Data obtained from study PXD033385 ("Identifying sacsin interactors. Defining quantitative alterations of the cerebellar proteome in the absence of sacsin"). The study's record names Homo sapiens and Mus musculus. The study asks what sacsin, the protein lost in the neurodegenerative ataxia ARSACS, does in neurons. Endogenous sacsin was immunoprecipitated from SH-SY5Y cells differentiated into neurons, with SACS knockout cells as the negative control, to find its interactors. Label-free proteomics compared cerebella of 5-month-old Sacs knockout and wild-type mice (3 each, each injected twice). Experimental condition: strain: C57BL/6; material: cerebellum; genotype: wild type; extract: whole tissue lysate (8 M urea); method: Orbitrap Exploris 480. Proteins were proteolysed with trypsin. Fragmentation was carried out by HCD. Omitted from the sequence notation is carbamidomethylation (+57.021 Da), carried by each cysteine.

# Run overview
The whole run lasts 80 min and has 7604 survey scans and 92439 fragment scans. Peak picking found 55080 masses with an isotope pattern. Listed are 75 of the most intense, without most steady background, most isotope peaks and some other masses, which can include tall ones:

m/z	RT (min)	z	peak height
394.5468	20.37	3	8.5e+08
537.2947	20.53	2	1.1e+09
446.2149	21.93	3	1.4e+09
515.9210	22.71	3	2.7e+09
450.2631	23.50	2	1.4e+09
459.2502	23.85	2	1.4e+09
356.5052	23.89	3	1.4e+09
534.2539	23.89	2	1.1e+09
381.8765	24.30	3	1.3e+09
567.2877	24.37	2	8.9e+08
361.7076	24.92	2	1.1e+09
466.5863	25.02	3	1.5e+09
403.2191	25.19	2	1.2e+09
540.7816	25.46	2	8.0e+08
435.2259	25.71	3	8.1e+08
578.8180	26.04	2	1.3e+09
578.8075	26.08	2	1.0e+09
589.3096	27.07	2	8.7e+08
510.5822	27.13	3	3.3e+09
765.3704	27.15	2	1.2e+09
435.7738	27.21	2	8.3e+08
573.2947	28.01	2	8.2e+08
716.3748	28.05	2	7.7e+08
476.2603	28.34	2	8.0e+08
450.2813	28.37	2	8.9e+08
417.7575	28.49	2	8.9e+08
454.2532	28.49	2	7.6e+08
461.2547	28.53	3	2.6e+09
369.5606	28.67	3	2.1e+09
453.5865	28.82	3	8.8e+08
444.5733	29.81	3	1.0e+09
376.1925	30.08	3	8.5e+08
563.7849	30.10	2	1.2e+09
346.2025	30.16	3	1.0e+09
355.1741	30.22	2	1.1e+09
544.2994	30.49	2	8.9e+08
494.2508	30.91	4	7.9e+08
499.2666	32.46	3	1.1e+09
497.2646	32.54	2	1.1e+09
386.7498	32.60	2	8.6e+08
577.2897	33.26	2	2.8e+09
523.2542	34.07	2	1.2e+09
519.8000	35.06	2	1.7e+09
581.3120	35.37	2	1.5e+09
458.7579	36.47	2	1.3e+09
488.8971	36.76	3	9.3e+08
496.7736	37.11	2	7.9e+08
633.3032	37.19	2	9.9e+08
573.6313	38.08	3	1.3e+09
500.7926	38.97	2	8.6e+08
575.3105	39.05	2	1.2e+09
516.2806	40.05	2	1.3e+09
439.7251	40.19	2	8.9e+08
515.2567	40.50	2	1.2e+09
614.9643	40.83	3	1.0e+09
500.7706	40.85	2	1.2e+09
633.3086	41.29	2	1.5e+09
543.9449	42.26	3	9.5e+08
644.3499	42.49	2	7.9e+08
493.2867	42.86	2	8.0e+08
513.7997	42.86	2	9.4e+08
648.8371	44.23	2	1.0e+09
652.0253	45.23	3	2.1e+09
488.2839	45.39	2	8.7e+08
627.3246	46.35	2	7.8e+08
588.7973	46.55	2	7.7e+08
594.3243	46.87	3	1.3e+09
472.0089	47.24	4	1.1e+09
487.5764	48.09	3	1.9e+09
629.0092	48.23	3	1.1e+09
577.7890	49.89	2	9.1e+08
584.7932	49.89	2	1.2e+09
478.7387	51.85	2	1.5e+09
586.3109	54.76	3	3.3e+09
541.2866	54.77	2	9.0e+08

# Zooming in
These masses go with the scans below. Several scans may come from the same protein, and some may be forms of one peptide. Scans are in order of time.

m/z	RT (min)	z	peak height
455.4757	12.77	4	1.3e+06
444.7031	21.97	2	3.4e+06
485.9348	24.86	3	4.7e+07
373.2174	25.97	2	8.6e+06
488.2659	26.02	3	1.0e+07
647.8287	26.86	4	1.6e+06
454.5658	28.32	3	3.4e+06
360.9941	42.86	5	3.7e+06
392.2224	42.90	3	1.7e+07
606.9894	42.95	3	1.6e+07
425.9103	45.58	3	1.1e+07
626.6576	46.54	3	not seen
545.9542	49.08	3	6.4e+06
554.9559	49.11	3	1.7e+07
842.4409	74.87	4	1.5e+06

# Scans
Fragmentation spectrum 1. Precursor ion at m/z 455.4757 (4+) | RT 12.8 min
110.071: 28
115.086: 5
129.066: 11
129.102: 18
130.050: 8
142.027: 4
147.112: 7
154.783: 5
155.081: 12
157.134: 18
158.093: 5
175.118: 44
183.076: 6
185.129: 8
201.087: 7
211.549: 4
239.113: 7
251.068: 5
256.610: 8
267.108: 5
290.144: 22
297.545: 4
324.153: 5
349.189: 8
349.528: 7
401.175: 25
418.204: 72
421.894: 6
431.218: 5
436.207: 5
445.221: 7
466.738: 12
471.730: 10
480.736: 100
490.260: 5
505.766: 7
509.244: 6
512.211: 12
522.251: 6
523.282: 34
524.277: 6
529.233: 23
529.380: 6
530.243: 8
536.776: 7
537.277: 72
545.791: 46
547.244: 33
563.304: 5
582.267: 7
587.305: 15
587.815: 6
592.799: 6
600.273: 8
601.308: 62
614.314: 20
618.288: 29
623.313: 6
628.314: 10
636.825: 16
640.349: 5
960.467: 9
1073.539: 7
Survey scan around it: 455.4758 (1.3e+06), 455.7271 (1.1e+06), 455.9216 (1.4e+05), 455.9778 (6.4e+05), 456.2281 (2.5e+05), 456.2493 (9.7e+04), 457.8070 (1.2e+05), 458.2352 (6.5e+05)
Marked peaks: y(1) at 175.118, y(2) at 290.144, y(3) at 418.204, y(4) at 547.244, y(5) at 618.288, b(2) at 185.129, b(8) at 960.467, b(8)++ at 480.736, b(9) at 1073.539, b(9)++ at 537.277, b(10)++ at 601.308, b(11)++ at 636.825, y(1)-NH3 at 158.093, y(3)-NH3 at 401.175, y(4)-H2O at 529.233, y(5)-H2O at 600.273, b(8)-H2O++ at 471.730, b(10)-NH3++ at 592.799, b(11)-NH3++ at 628.314, a(2) at 157.134, int(AE-H2O) at 183.076, int(AE) at 201.087, int(EH-CO) at 239.113, int(EH) at 267.108, imm(H) at 110.071
Sequences that fit: {"ALEHHRSEIQAEQDR": "99%"}
Protein: MICOS complex subunit Mic60 (Immt, Q8CAQ8)

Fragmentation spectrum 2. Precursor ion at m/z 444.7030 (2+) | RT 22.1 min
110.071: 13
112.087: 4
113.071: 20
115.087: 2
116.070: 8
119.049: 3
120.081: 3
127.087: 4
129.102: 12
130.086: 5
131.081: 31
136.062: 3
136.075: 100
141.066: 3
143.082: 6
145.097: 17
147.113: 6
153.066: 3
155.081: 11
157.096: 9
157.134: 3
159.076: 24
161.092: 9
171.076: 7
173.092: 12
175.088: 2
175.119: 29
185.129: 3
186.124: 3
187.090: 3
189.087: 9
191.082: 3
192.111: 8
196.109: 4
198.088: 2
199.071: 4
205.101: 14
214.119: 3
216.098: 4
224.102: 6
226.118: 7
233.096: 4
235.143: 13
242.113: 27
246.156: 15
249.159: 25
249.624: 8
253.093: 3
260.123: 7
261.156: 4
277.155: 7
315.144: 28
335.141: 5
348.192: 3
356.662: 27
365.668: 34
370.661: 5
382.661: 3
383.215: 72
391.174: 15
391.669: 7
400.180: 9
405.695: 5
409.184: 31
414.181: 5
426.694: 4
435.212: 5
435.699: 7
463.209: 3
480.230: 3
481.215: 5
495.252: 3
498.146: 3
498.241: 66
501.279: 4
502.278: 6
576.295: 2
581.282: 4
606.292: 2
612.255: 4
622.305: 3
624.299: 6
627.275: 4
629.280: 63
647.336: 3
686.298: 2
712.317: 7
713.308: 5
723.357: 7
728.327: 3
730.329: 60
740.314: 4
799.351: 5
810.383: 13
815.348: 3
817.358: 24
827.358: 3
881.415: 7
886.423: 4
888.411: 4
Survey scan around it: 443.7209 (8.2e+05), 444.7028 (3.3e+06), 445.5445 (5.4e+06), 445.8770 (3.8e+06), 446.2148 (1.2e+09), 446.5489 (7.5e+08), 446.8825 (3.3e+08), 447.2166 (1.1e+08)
Marked peaks: none
Sequences that fit: no confident match

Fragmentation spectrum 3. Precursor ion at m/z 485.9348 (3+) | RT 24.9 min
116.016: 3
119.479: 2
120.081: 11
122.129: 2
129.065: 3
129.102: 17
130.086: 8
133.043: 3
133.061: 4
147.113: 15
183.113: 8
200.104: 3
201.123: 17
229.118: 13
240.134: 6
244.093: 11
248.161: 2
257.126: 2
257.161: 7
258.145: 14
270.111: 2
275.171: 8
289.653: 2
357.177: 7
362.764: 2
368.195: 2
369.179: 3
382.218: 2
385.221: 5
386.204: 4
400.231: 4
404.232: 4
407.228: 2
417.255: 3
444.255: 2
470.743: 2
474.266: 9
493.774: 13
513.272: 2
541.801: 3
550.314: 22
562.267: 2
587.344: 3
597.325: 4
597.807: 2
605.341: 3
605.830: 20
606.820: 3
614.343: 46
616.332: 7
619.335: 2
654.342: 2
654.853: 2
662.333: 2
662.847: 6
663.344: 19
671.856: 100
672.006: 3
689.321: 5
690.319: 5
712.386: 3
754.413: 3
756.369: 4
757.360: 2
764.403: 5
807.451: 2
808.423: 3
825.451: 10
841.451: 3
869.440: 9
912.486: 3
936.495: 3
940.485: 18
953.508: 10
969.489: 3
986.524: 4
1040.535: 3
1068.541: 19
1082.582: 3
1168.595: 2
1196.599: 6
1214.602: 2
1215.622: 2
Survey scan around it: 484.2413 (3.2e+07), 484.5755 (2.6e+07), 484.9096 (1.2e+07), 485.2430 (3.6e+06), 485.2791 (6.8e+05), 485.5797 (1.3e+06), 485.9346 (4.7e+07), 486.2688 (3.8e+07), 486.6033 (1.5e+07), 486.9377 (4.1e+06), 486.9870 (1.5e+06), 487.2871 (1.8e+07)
Marked peaks: y(1) at 147.113, y(2) at 275.171, y(4) at 474.266, y(5) at 587.344, y(8)++ at 493.774, y(9)++ at 550.314, y(10)++ at 614.343, y(11)++ at 671.856, b(2) at 229.118, b(3) at 357.177, b(7) at 869.440, y(1)-H2O at 129.102, y(1)-NH3 at 130.086, y(2)-H2O at 257.161, y(2)-NH3 at 258.145, y(3)-H2O at 385.221, y(3)-NH3 at 386.204, y(9)-NH3++ at 541.801, y(10)-H2O++ at 605.341, y(10)-NH3++ at 605.830, y(11)-H2O++ at 662.847, y(11)-NH3++ at 663.344, a(2) at 201.123, a(7) at 841.451, int(AQ) at 200.104, int(DQ) at 244.093, int(QQ) at 257.126
Sequences that fit: {"IDQLNRELAQQK": "99%"}
Protein: MICOS complex subunit Mic60 (Immt, Q8CAQ8)

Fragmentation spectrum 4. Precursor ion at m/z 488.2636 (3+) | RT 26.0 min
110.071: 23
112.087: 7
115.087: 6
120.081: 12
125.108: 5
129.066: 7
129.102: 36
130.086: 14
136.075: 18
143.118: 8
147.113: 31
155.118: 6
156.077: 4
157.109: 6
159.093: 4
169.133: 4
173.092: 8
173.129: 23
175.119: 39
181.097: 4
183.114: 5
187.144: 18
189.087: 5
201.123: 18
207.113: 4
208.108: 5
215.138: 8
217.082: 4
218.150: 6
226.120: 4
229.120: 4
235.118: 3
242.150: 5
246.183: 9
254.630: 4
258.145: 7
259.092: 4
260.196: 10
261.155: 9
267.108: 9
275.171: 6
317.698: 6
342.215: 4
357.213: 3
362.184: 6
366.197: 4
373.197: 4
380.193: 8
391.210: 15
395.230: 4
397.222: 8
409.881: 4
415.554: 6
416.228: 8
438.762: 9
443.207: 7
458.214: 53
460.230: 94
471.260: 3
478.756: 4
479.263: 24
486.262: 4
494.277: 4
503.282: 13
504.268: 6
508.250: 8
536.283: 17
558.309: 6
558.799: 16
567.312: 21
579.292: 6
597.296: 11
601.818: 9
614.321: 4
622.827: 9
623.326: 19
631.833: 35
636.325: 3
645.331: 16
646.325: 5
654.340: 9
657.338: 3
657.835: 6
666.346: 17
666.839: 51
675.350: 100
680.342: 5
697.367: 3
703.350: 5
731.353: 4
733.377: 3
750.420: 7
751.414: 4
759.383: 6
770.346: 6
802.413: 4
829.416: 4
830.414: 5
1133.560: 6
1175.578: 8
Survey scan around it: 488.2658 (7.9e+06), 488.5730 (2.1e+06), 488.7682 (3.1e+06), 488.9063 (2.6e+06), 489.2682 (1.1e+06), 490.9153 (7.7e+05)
Marked peaks: y(1) at 175.119, y(4)++ at 317.698, y(6)++ at 438.762, y(7)++ at 503.282, y(8)++ at 567.312, y(9)++ at 631.833, y(10)++ at 675.350, b(2) at 201.123, y(1)-H2O at 157.109, y(7)-H2O++ at 494.277, y(8)-H2O++ at 558.309, y(8)-NH3++ at 558.799, y(9)-H2O++ at 622.827, y(9)-NH3++ at 623.326, y(10)-H2O++ at 666.346, y(10)-NH3++ at 666.839, b(2)-H2O at 183.114, b(10)-NH3++ at 636.325, a(2) at 173.129, imm(R-NH3) at 112.087, imm(F) at 120.081
Sequences that fit: {"LSEQELEFRRR": "99%"}
Protein: MICOS complex subunit Mic60 (Immt, Q8CAQ8)

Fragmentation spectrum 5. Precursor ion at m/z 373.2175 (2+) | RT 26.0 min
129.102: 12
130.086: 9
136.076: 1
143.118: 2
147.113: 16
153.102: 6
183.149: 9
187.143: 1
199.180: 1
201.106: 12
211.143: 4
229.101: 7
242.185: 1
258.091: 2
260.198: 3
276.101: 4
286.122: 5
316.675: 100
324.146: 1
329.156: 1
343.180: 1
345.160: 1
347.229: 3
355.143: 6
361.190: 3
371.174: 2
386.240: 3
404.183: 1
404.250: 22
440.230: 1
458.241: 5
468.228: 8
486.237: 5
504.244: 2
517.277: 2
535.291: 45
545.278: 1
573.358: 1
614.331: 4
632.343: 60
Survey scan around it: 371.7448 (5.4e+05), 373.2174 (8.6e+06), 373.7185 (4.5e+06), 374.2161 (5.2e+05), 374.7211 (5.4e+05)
Marked peaks: y(1) at 147.113, y(2) at 260.198, y(3) at 347.229, y(4) at 404.250, y(5) at 535.291, y(6) at 632.343, y(6)++ at 316.675, b(2) at 211.143, b(5) at 486.237, y(1)-H2O at 129.102, y(1)-NH3 at 130.086, y(2)-H2O at 242.185, y(4)-H2O at 386.240, y(5)-H2O at 517.277, y(6)-H2O at 614.331, b(5)-H2O at 468.228, a(2) at 183.149, a(5) at 458.241, int(PM-CO) at 201.106, int(PM) at 229.101, int(MGS-H2O) at 258.091, int(MGS) at 276.101, int(PMG) at 286.122
Sequences that fit: {"LPMGSIK": "99%"}
Protein: Ubiquitin domain-containing protein UBFD1 (Ubfd1, Q78JW9)

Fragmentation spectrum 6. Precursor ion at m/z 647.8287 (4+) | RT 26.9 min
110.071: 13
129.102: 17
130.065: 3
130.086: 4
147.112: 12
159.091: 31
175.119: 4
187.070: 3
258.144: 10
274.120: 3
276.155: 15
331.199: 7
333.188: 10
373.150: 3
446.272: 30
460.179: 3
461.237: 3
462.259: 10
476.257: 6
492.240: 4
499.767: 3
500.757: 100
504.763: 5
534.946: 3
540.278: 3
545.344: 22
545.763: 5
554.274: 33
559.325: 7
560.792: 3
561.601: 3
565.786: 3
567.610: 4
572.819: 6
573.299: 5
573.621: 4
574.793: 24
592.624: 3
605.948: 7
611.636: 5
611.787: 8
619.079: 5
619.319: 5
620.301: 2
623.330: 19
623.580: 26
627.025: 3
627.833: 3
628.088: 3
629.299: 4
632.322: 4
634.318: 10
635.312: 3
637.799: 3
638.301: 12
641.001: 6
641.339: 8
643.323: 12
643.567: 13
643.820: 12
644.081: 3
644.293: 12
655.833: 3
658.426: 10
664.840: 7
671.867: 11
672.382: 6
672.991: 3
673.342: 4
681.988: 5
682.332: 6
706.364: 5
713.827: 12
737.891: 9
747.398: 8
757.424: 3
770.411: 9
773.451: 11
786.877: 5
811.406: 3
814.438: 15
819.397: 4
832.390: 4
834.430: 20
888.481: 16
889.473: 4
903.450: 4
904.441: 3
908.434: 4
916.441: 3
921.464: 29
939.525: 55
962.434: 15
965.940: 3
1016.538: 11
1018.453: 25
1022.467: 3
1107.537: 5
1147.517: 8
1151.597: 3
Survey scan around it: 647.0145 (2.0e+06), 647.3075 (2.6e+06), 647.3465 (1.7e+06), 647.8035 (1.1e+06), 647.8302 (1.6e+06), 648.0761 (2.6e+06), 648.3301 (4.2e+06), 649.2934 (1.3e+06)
Marked peaks: y(1) at 175.119, y(3) at 333.188, y(4) at 446.272, y(5) at 545.344, y(6) at 658.426, y(7) at 773.451, y(8) at 888.481, y(9) at 1016.538, y(10)++ at 572.819, y(12)++ at 671.867, y(15)++ at 819.397, y(17)++ at 916.441, b(5) at 559.325, b(7) at 757.424, b(8) at 814.438, b(9)++ at 476.257, b(10)++ at 504.763, b(11)++ at 540.278, b(15)++ at 786.877, b(16)+++ at 567.610, b(17)++ at 908.434, b(17)+++ at 605.948, b(18)++ at 965.940, b(18)+++ at 644.293, b(19)++ at 1022.467, b(19)+++ at 681.988, y(9)-H2O++ at 499.767, y(15)-H3PO4++ at 770.411, b(12)-H3PO4++ at 574.793, b(14)-H2O++ at 713.827, b(15)-H3PO4++ at 737.891, prec-H3PO4++++ at 623.330, prec-H2O++++ at 643.323, prec-NH3++++ at 643.567, imm(H) at 110.071, prec-H3PO4++++ isotope at 623.580, prec-NH3++++ isotope at 643.820
Sequences that fit: {"IRTSTPTGHGAS[Phospho]PTKQDDLVISAR": "98%"}
Protein: Diacylglycerol lipase-alpha (Dagla, Q6WQJ1)

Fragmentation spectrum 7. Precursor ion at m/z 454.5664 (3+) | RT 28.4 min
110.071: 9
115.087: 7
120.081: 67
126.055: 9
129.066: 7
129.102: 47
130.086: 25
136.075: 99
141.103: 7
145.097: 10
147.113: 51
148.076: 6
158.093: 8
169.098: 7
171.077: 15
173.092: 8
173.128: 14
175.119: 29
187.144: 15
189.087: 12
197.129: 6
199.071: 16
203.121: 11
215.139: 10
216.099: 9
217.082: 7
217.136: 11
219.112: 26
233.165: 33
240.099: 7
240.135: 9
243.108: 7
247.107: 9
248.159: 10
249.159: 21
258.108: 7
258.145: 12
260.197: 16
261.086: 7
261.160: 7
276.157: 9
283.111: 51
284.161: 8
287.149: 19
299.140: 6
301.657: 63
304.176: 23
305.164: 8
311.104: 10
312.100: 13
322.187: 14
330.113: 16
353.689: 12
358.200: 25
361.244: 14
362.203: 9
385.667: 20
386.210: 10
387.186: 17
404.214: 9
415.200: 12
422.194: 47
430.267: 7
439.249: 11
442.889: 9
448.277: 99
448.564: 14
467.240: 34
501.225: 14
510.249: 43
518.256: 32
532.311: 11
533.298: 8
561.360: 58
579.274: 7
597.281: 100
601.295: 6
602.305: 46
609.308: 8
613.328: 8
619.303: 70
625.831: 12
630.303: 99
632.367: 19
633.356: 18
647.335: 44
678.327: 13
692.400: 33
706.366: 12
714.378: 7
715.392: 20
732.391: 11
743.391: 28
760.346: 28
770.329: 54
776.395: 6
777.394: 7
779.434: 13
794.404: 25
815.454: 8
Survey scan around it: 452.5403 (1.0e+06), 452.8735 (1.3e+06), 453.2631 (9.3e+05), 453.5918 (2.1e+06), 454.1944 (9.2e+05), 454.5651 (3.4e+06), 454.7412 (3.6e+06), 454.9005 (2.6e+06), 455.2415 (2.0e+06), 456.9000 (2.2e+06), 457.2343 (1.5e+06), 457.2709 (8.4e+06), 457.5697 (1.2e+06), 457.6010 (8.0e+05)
Marked peaks: y(1) at 147.113, y(2) at 276.157, y(3) at 404.214, y(4) at 518.256, y(5) at 619.303, y(6) at 732.391, b(2) at 304.176, b(3) at 467.240, b(4) at 630.303, b(5) at 743.391, y(1)-H2O at 129.102, y(1)-NH3 at 130.086, y(2)-H2O at 258.145, y(3)-NH3 at 387.186, y(4)-NH3 at 501.225, y(5)-H2O at 601.295, y(6)-H2O at 714.378, b(2)-NH3 at 287.149, a(3) at 439.249, a(4) at 602.305, a(5) at 715.392, prec-H2O+++ at 448.564, imm(F) at 120.081, imm(Y) at 136.075
Sequences that fit: {"FRYYLTNQEK": "99%"}
Protein: Phosphatidylinositol 3-kinase catalytic subunit type 3 (Pik3c3, Q6PF93)

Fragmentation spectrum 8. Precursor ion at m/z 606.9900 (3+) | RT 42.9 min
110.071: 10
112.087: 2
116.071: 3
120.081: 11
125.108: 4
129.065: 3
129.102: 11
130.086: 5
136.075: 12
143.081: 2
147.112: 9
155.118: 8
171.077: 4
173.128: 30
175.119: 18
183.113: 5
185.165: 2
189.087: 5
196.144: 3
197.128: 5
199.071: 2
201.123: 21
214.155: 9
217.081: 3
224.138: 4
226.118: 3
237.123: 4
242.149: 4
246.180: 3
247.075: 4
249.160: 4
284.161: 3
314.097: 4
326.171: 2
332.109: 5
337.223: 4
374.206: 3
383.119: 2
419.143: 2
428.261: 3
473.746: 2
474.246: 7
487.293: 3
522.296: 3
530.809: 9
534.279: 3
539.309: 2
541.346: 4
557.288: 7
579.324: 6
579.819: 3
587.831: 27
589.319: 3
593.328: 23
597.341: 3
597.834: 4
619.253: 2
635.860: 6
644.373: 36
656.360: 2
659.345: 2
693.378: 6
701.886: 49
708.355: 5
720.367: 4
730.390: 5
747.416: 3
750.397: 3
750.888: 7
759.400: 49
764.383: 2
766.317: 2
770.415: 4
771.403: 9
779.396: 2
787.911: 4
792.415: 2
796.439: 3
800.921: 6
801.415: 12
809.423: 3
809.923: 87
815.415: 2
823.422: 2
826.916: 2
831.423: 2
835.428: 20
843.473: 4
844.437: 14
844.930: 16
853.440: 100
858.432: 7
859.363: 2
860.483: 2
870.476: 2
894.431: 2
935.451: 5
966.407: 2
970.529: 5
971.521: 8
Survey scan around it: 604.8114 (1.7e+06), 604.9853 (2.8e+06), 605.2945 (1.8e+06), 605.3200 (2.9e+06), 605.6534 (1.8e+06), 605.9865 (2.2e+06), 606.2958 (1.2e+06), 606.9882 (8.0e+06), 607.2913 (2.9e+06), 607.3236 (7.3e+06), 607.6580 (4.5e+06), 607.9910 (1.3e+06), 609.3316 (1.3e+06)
Marked peaks: y(1) at 175.119, y(6) at 747.416, y(6)++ at 374.206, y(8)++ at 487.293, y(9)++ at 530.809, y(10)++ at 587.831, y(11)++ at 644.373, y(12)++ at 701.886, y(13)++ at 759.400, y(14)++ at 809.923, y(15)++ at 853.440, b(2) at 201.123, y(5)-NH3 at 659.345, y(6)-NH3 at 730.390, y(7)-NH3 at 843.473, y(11)-NH3++ at 635.860, y(12)-NH3++ at 693.378, y(13)-H2O++ at 750.397, y(13)-NH3++ at 750.888, y(14)-H2O++ at 800.921, y(14)-NH3++ at 801.415, y(15)-H2O++ at 844.437, y(15)-NH3++ at 844.930, b(2)-H2O at 183.113, b(3)-H2O at 284.161, a(2) at 173.128, int(ST-H2O) at 171.077, int(ST) at 189.087, int(TD-H2O) at 199.071, int(TD) at 217.081, int(TDD-H2O) at 314.097, int(TDD) at 332.109, int(STDD) at 419.143, imm(H) at 110.071, imm(R-NH3) at 112.087
Sequences that fit: {"LSTDDLNSLIAHAHRR": "99%"}
Protein: MICOS complex subunit Mic60 (Immt, Q8CAQ8)

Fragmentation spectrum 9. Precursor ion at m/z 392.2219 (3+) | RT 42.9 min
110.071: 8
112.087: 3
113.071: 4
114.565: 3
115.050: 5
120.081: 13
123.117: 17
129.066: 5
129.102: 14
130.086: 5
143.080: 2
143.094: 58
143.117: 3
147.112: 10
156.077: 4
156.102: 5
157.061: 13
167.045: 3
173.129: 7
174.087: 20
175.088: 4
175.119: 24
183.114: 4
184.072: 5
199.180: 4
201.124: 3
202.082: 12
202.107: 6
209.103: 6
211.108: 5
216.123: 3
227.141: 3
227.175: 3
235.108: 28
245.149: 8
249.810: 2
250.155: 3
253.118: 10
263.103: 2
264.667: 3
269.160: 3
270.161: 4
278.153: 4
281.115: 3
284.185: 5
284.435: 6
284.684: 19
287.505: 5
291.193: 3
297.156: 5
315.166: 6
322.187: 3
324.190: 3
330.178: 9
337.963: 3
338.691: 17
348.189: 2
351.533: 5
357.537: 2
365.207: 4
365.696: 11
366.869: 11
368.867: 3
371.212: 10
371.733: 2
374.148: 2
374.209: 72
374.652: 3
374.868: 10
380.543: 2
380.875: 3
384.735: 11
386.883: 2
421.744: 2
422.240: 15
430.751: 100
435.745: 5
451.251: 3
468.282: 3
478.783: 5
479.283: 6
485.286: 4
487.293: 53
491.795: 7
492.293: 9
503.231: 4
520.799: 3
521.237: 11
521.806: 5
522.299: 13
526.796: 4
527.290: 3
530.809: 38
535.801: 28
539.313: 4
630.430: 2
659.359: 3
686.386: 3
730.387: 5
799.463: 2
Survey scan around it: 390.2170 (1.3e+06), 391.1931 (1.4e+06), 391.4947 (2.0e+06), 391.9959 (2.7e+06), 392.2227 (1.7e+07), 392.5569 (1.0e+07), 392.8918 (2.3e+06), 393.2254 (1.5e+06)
Against scan 8, this peptide measures about 644.30 Da lighter. The peaks in common include scan 8's y(1), y(6)++, y(8)++ and y(9)++.
Marked peaks: y(1) at 175.119, y(3) at 468.282, y(4) at 539.313, y(4)++ at 270.161, y(5)++ at 338.691, y(6)++ at 374.209, y(7)++ at 430.751, y(7)+++ at 287.505, y(8)++ at 487.293, y(9)++ at 530.809, b(2) at 202.082, b(3) at 315.166, y(3)-NH3 at 451.251, y(5)-NH3++ at 330.178, y(6)-NH3 at 730.387, y(6)-NH3++ at 365.696, y(7)-NH3++ at 422.240, y(8)-NH3++ at 478.783, y(9)-H2O++ at 521.806, b(2)-H2O at 184.072, b(3)-H2O at 297.156, a(2) at 174.087, int(SL-CO) at 173.129, int(SL-H2O) at 183.114, int(LI-CO) at 199.180, int(SL) at 201.124, int(AH) at 209.103, int(LI) at 227.175, int(IAH) at 322.187, int(AHR) at 365.207, imm(H) at 110.071, imm(R-NH3) at 112.087, a(2) isotope at 175.088, y(8)-NH3++ isotope at 479.283
Sequences that fit: {"NSLIAHAHRR": "99%"}
Protein: MICOS complex subunit Mic60 (Immt, Q8CAQ8)

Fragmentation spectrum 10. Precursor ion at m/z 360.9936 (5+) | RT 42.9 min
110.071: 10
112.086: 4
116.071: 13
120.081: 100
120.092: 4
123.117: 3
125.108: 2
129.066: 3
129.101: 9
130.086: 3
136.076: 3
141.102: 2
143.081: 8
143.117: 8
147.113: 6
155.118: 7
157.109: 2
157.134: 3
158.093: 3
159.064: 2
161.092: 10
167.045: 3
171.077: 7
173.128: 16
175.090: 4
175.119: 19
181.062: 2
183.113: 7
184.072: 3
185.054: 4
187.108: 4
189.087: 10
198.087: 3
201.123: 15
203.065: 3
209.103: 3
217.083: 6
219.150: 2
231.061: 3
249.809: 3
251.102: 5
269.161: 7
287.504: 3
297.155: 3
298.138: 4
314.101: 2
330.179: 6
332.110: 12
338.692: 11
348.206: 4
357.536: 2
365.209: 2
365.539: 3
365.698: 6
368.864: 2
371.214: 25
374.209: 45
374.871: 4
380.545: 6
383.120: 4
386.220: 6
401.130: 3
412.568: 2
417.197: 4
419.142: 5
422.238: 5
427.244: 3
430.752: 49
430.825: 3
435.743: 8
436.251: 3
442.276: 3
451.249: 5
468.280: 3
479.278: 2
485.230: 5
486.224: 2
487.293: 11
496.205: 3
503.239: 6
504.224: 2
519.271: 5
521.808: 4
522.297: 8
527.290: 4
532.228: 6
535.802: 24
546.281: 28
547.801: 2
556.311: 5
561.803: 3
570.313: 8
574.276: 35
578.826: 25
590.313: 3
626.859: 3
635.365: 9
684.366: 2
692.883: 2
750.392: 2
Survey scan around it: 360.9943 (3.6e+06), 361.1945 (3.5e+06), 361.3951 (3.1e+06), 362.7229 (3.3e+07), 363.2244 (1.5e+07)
Against scan 8, this peptide measures about 18.02 Da lighter. The peaks in common include that scan's b(2), y(1), y(6)++ and y(8)++. Moved by the same mass, divided by the ion's charge: scan 8's y(9)++ to 521.808, y(10)++ to 578.826, y(11)++ to 635.365, y(12)++ to 692.883, y(13)++ to 750.392.
Marked peaks: y(1) at 175.119, y(3) at 468.280, y(5)++ at 338.692, y(6)++ at 374.209, y(6)+++ at 249.809, y(7)++ at 430.752, y(7)+++ at 287.504, y(8)++ at 487.293, y(9)++ at 521.808, y(9)+++ at 348.206, y(10)++ at 578.826, y(10)+++ at 386.220, y(11)++ at 635.365, y(12)++ at 692.883, y(13)++ at 750.392, b(2) at 201.123, b(4) at 417.197, b(5) at 532.228, y(1)-H2O at 157.109, y(1)-NH3 at 158.093, y(3)-NH3 at 451.249, y(5)-NH3++ at 330.179, y(6)-NH3++ at 365.698, y(7)-NH3++ at 422.238, y(10)-NH3++ at 570.313, y(11)-NH3++ at 626.859, y(12)-NH3++ at 684.366, b(2)-H2O at 183.113, a(2) at 173.128, int(LNS[Dehydrated]) at 297.155, int(TDD-H2O) at 314.101, int(TDD) at 332.110, int(STDD) at 419.142, imm(H) at 110.071, imm(R-NH3) at 112.086
Sequences that fit: {"LSTDDLNS[Dehydrated]LIAHAHRR": "90%"}
Protein: MICOS complex subunit Mic60 (Immt, Q8CAQ8)

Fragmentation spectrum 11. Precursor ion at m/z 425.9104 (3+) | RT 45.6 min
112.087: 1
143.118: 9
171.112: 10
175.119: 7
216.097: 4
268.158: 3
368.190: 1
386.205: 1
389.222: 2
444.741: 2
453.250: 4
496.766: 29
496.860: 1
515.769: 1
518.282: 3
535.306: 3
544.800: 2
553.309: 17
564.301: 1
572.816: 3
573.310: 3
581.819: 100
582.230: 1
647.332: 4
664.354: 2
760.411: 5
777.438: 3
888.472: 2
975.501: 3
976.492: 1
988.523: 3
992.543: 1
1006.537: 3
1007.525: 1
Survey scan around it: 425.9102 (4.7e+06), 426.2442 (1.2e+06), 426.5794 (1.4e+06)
Marked peaks: y(1) at 175.119, y(4) at 535.306, y(4)++ at 268.158, y(5) at 664.354, y(6) at 777.438, y(6)++ at 389.222, y(7)++ at 453.250, y(8)++ at 496.766, y(9)++ at 553.309, y(10)++ at 581.819, b(2) at 171.112, y(4)-NH3 at 518.282, y(5)-NH3 at 647.332, y(6)-NH3 at 760.411, y(7)-NH3 at 888.472, y(7)-NH3++ at 444.741, y(8)-NH3 at 975.501, y(9)-NH3++ at 544.800, y(10)-H2O++ at 572.816, y(10)-NH3++ at 573.310, a(2) at 143.118, int(SQ) at 216.097, int(GLSQ) at 386.205, imm(R-NH3) at 112.087
Sequences that fit: {"IGLSQLEGFRR": "99%"}
Protein: Diacylglycerol lipase-alpha (Dagla, Q6WQJ1)

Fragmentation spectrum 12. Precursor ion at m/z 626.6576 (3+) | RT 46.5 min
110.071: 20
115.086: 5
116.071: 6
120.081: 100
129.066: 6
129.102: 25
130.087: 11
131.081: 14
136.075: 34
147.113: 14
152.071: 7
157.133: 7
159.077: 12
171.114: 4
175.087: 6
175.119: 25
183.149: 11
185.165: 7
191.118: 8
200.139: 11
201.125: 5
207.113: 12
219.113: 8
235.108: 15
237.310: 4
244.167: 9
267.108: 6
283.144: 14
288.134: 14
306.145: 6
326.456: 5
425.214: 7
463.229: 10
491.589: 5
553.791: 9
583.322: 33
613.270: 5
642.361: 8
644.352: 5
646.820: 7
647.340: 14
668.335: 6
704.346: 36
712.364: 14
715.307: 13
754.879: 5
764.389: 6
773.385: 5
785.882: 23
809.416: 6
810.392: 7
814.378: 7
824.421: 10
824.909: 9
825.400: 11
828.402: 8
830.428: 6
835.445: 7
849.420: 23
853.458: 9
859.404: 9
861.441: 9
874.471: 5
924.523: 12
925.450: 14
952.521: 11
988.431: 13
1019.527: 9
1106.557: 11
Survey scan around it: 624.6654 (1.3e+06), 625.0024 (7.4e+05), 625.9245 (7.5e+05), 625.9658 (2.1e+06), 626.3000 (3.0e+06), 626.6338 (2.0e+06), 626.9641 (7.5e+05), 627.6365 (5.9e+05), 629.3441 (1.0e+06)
Marked peaks: y(1) at 147.113, y(2)++ at 131.081, y(6) at 715.307, y(7) at 828.402, y(8) at 925.450, y(8)++ at 463.229, b(2) at 129.066, b(8) at 853.458, b(9) at 952.521, y(1)-H2O at 129.102, y(1)-NH3 at 130.087, y(7)-H2O at 810.392, b(8)-H2O at 835.445, a(9) at 924.523, imm(Y) at 136.075
Sequences that fit: {"GAQERLPTVPLSGM[Oxidation]YNK picked at isotope +1": "90%"}
Protein: Ubiquitin domain-containing protein UBFD1 (Ubfd1, Q78JW9)

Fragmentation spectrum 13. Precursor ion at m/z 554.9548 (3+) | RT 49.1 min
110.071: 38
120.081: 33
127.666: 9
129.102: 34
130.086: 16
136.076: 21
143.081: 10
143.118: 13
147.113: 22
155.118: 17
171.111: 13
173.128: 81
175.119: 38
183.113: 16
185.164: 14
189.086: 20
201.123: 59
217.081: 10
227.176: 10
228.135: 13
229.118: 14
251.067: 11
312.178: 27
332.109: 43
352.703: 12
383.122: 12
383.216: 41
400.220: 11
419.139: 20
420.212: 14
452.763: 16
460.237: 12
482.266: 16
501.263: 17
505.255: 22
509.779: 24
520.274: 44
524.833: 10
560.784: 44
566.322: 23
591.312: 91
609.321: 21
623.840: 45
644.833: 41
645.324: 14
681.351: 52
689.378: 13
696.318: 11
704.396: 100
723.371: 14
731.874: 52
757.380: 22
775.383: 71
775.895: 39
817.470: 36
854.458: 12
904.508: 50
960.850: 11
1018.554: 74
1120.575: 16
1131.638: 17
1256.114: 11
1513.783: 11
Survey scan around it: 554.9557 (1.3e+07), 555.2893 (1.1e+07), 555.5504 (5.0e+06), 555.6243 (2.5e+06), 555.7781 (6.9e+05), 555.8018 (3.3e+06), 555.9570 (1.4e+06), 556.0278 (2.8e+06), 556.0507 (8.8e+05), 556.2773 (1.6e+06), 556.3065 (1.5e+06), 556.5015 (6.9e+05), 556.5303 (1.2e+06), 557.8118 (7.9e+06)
Against scan 8, this peptide measures about 156.11 Da lighter. The peaks in common include that scan's b(2) and y(1). Shifted by that mass, divided by the ion's charge: scan 8's y(6) to 591.312 (y(5) here), y(9)++ to 452.763 (y(8)++ here), y(10)++ to 509.779 (y(9)++ here), y(11)++ to 566.322 (y(10)++ here), y(12)++ to 623.840 (y(11)++ here).
Marked peaks: y(1) at 175.119, y(2) at 312.178, y(3) at 383.216, y(4) at 520.274, y(5) at 591.312, y(6) at 704.396, y(6)++ at 352.703, y(8) at 904.508, y(8)++ at 452.763, y(9) at 1018.554, y(9)++ at 509.779, y(10) at 1131.638, y(10)++ at 566.322, y(11)++ at 623.840, y(12)++ at 681.351, y(13)++ at 731.874, y(14)++ at 775.383, b(2) at 201.123, y(9)-NH3++ at 501.263, b(2)-H2O at 183.113, a(2) at 173.128, int(ST) at 189.086, int(TD) at 217.081, int(LI) at 227.176, int(LN) at 228.135, int(DL) at 229.118, int(TDD) at 332.109, int(STDD) at 419.139, imm(H) at 110.071
Sequences that fit: {"LSTDDLNSLIAHAHR": "99%"}
Protein: MICOS complex subunit Mic60 (Immt, Q8CAQ8)

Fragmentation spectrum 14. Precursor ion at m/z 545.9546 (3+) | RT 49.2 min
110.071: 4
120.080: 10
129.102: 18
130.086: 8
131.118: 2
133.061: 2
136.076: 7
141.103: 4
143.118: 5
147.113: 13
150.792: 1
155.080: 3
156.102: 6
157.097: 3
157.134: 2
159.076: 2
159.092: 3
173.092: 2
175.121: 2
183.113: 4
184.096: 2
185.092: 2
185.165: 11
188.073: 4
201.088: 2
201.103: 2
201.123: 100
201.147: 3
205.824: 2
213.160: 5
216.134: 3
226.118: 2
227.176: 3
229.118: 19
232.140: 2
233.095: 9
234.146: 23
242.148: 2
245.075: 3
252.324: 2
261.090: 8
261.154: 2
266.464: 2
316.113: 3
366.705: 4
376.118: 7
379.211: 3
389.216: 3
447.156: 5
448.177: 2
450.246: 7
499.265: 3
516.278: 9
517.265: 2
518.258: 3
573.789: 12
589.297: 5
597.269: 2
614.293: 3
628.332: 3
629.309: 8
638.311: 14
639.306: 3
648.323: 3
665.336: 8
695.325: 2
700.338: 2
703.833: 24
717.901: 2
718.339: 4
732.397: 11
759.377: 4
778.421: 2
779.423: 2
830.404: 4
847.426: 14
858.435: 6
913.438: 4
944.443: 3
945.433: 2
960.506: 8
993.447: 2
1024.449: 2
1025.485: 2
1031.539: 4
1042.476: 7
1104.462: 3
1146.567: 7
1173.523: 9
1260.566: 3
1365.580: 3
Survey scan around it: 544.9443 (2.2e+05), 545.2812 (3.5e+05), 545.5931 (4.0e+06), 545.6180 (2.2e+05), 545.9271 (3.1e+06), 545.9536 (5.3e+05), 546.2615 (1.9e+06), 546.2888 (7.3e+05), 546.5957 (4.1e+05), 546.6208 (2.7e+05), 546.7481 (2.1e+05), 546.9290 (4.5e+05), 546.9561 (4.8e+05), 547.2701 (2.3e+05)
Marked peaks: y(1) at 175.121, y(2) at 232.140, y(3) at 379.211, y(4) at 450.246, y(6) at 665.336, y(7) at 778.421, b(5) at 628.332, b(6) at 759.377, b(7) at 858.435, imm(F) at 120.080
Sequences that fit: {"KLEQEMVLSQAFGR": "90%"}
Protein: Diacylglycerol lipase-alpha (Dagla, Q6WQJ1)
Another precursor seems to contribute: DIMEDAIDNRLDSK/3 at m/z 545.59, with y(1) at 147.113, b(2) at 229.118, y(2) at 234.146, y(6) at 732.397, y(7) at 847.426, y(8) at 960.506, b(10) at 1173.523

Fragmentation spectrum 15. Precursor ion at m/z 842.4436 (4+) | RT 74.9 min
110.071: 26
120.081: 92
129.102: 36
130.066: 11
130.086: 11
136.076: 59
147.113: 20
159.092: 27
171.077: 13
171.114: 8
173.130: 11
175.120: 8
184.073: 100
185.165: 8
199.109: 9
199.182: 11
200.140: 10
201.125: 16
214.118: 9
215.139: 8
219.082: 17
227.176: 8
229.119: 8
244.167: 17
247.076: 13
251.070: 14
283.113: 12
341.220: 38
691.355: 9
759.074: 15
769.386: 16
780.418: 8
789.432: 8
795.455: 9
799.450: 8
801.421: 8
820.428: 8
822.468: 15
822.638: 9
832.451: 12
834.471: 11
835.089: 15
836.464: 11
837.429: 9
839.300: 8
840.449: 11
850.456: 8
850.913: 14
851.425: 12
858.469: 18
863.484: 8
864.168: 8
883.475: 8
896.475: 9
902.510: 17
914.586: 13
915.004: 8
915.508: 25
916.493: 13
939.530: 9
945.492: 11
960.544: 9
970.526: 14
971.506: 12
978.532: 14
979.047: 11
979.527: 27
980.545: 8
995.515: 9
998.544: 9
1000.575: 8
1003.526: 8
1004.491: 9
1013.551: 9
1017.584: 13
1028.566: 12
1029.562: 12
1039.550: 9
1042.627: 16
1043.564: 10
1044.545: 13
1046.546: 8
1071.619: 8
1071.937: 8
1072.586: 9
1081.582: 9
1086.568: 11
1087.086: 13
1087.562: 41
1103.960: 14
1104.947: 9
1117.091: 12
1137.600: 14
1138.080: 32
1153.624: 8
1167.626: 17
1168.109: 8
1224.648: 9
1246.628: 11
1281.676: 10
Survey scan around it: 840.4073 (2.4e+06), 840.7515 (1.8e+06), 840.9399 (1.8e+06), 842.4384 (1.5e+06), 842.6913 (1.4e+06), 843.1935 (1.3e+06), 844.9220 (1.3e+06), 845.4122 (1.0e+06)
Marked peaks: y(1) at 147.113, y(2) at 244.167, y(3) at 341.220, y(8) at 914.586, y(9) at 1042.627, y(15)++ at 915.004, y(16)++ at 979.047, b(2) at 171.114, b(11) at 1246.628, b(13)++ at 769.386, b(14)++ at 850.913, y(1)-H2O at 129.102, y(1)-NH3 at 130.086, y(16)-NH3++ at 970.526, imm(F) at 120.081, imm(Y) at 136.076, y(15)++ isotope at 915.508
Sequences that fit: {"VAM[Oxidation]IDETRNSLYQYFLSYLQSLLLFPPK picked at isotope +1": "90%"}
Protein: MICOS complex subunit Mic60 (Immt, Q8CAQ8)

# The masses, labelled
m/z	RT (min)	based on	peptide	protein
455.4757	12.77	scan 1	ALEHHRSEIQAEQDR	Immt
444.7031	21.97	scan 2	not assigned	-
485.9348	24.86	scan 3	IDQLNRELAQQK	Immt
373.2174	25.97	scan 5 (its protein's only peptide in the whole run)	LPMGSIK	Ubfd1 (rests on one peptide)
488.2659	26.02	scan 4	LSEQELEFRRR	Immt
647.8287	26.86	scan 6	IRTSTPTGHGAS[Phospho]PTKQDDLVISAR	Dagla
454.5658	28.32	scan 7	FRYYLTNQEK	Pik3c3
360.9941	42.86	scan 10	LSTDDLNS[Dehydrated]LIAHAHRR	Immt
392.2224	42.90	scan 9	NSLIAHAHRR	Immt
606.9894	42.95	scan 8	LSTDDLNSLIAHAHRR	Immt
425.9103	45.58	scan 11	IGLSQLEGFRR	Dagla
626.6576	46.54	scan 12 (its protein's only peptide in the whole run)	GAQERLPTVPLSGM[Oxidation]YNK picked at isotope +1	Ubfd1 (rests on one peptide)
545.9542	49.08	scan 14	KLEQEMVLSQAFGR	Dagla
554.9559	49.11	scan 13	LSTDDLNSLIAHAHR	Immt
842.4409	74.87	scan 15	VAM[Oxidation]IDETRNSLYQYFLSYLQSLLLFPPK picked at isotope +1	Immt

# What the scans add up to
- Scans 1, 3, 4, 8, 9, 10, 13 and 15: 7 peptides of MICOS complex subunit Mic60 (Immt, Q8CAQ8). These scans cover residues 395-422, 451-465, 516-526 and 644-671 of its 757 residues.
- Scans 5 and 12: 2 peptides of Ubiquitin domain-containing protein UBFD1 (Ubfd1, Q78JW9). These scans cover residues 267-283 and 310-316 of its 368 residues.
- Scans 6, 11 and 14: 3 peptides of Diacylglycerol lipase-alpha (Dagla, Q6WQJ1). These scans cover residues 442-455, 529-539 and 1021-1044 of its 1044 residues.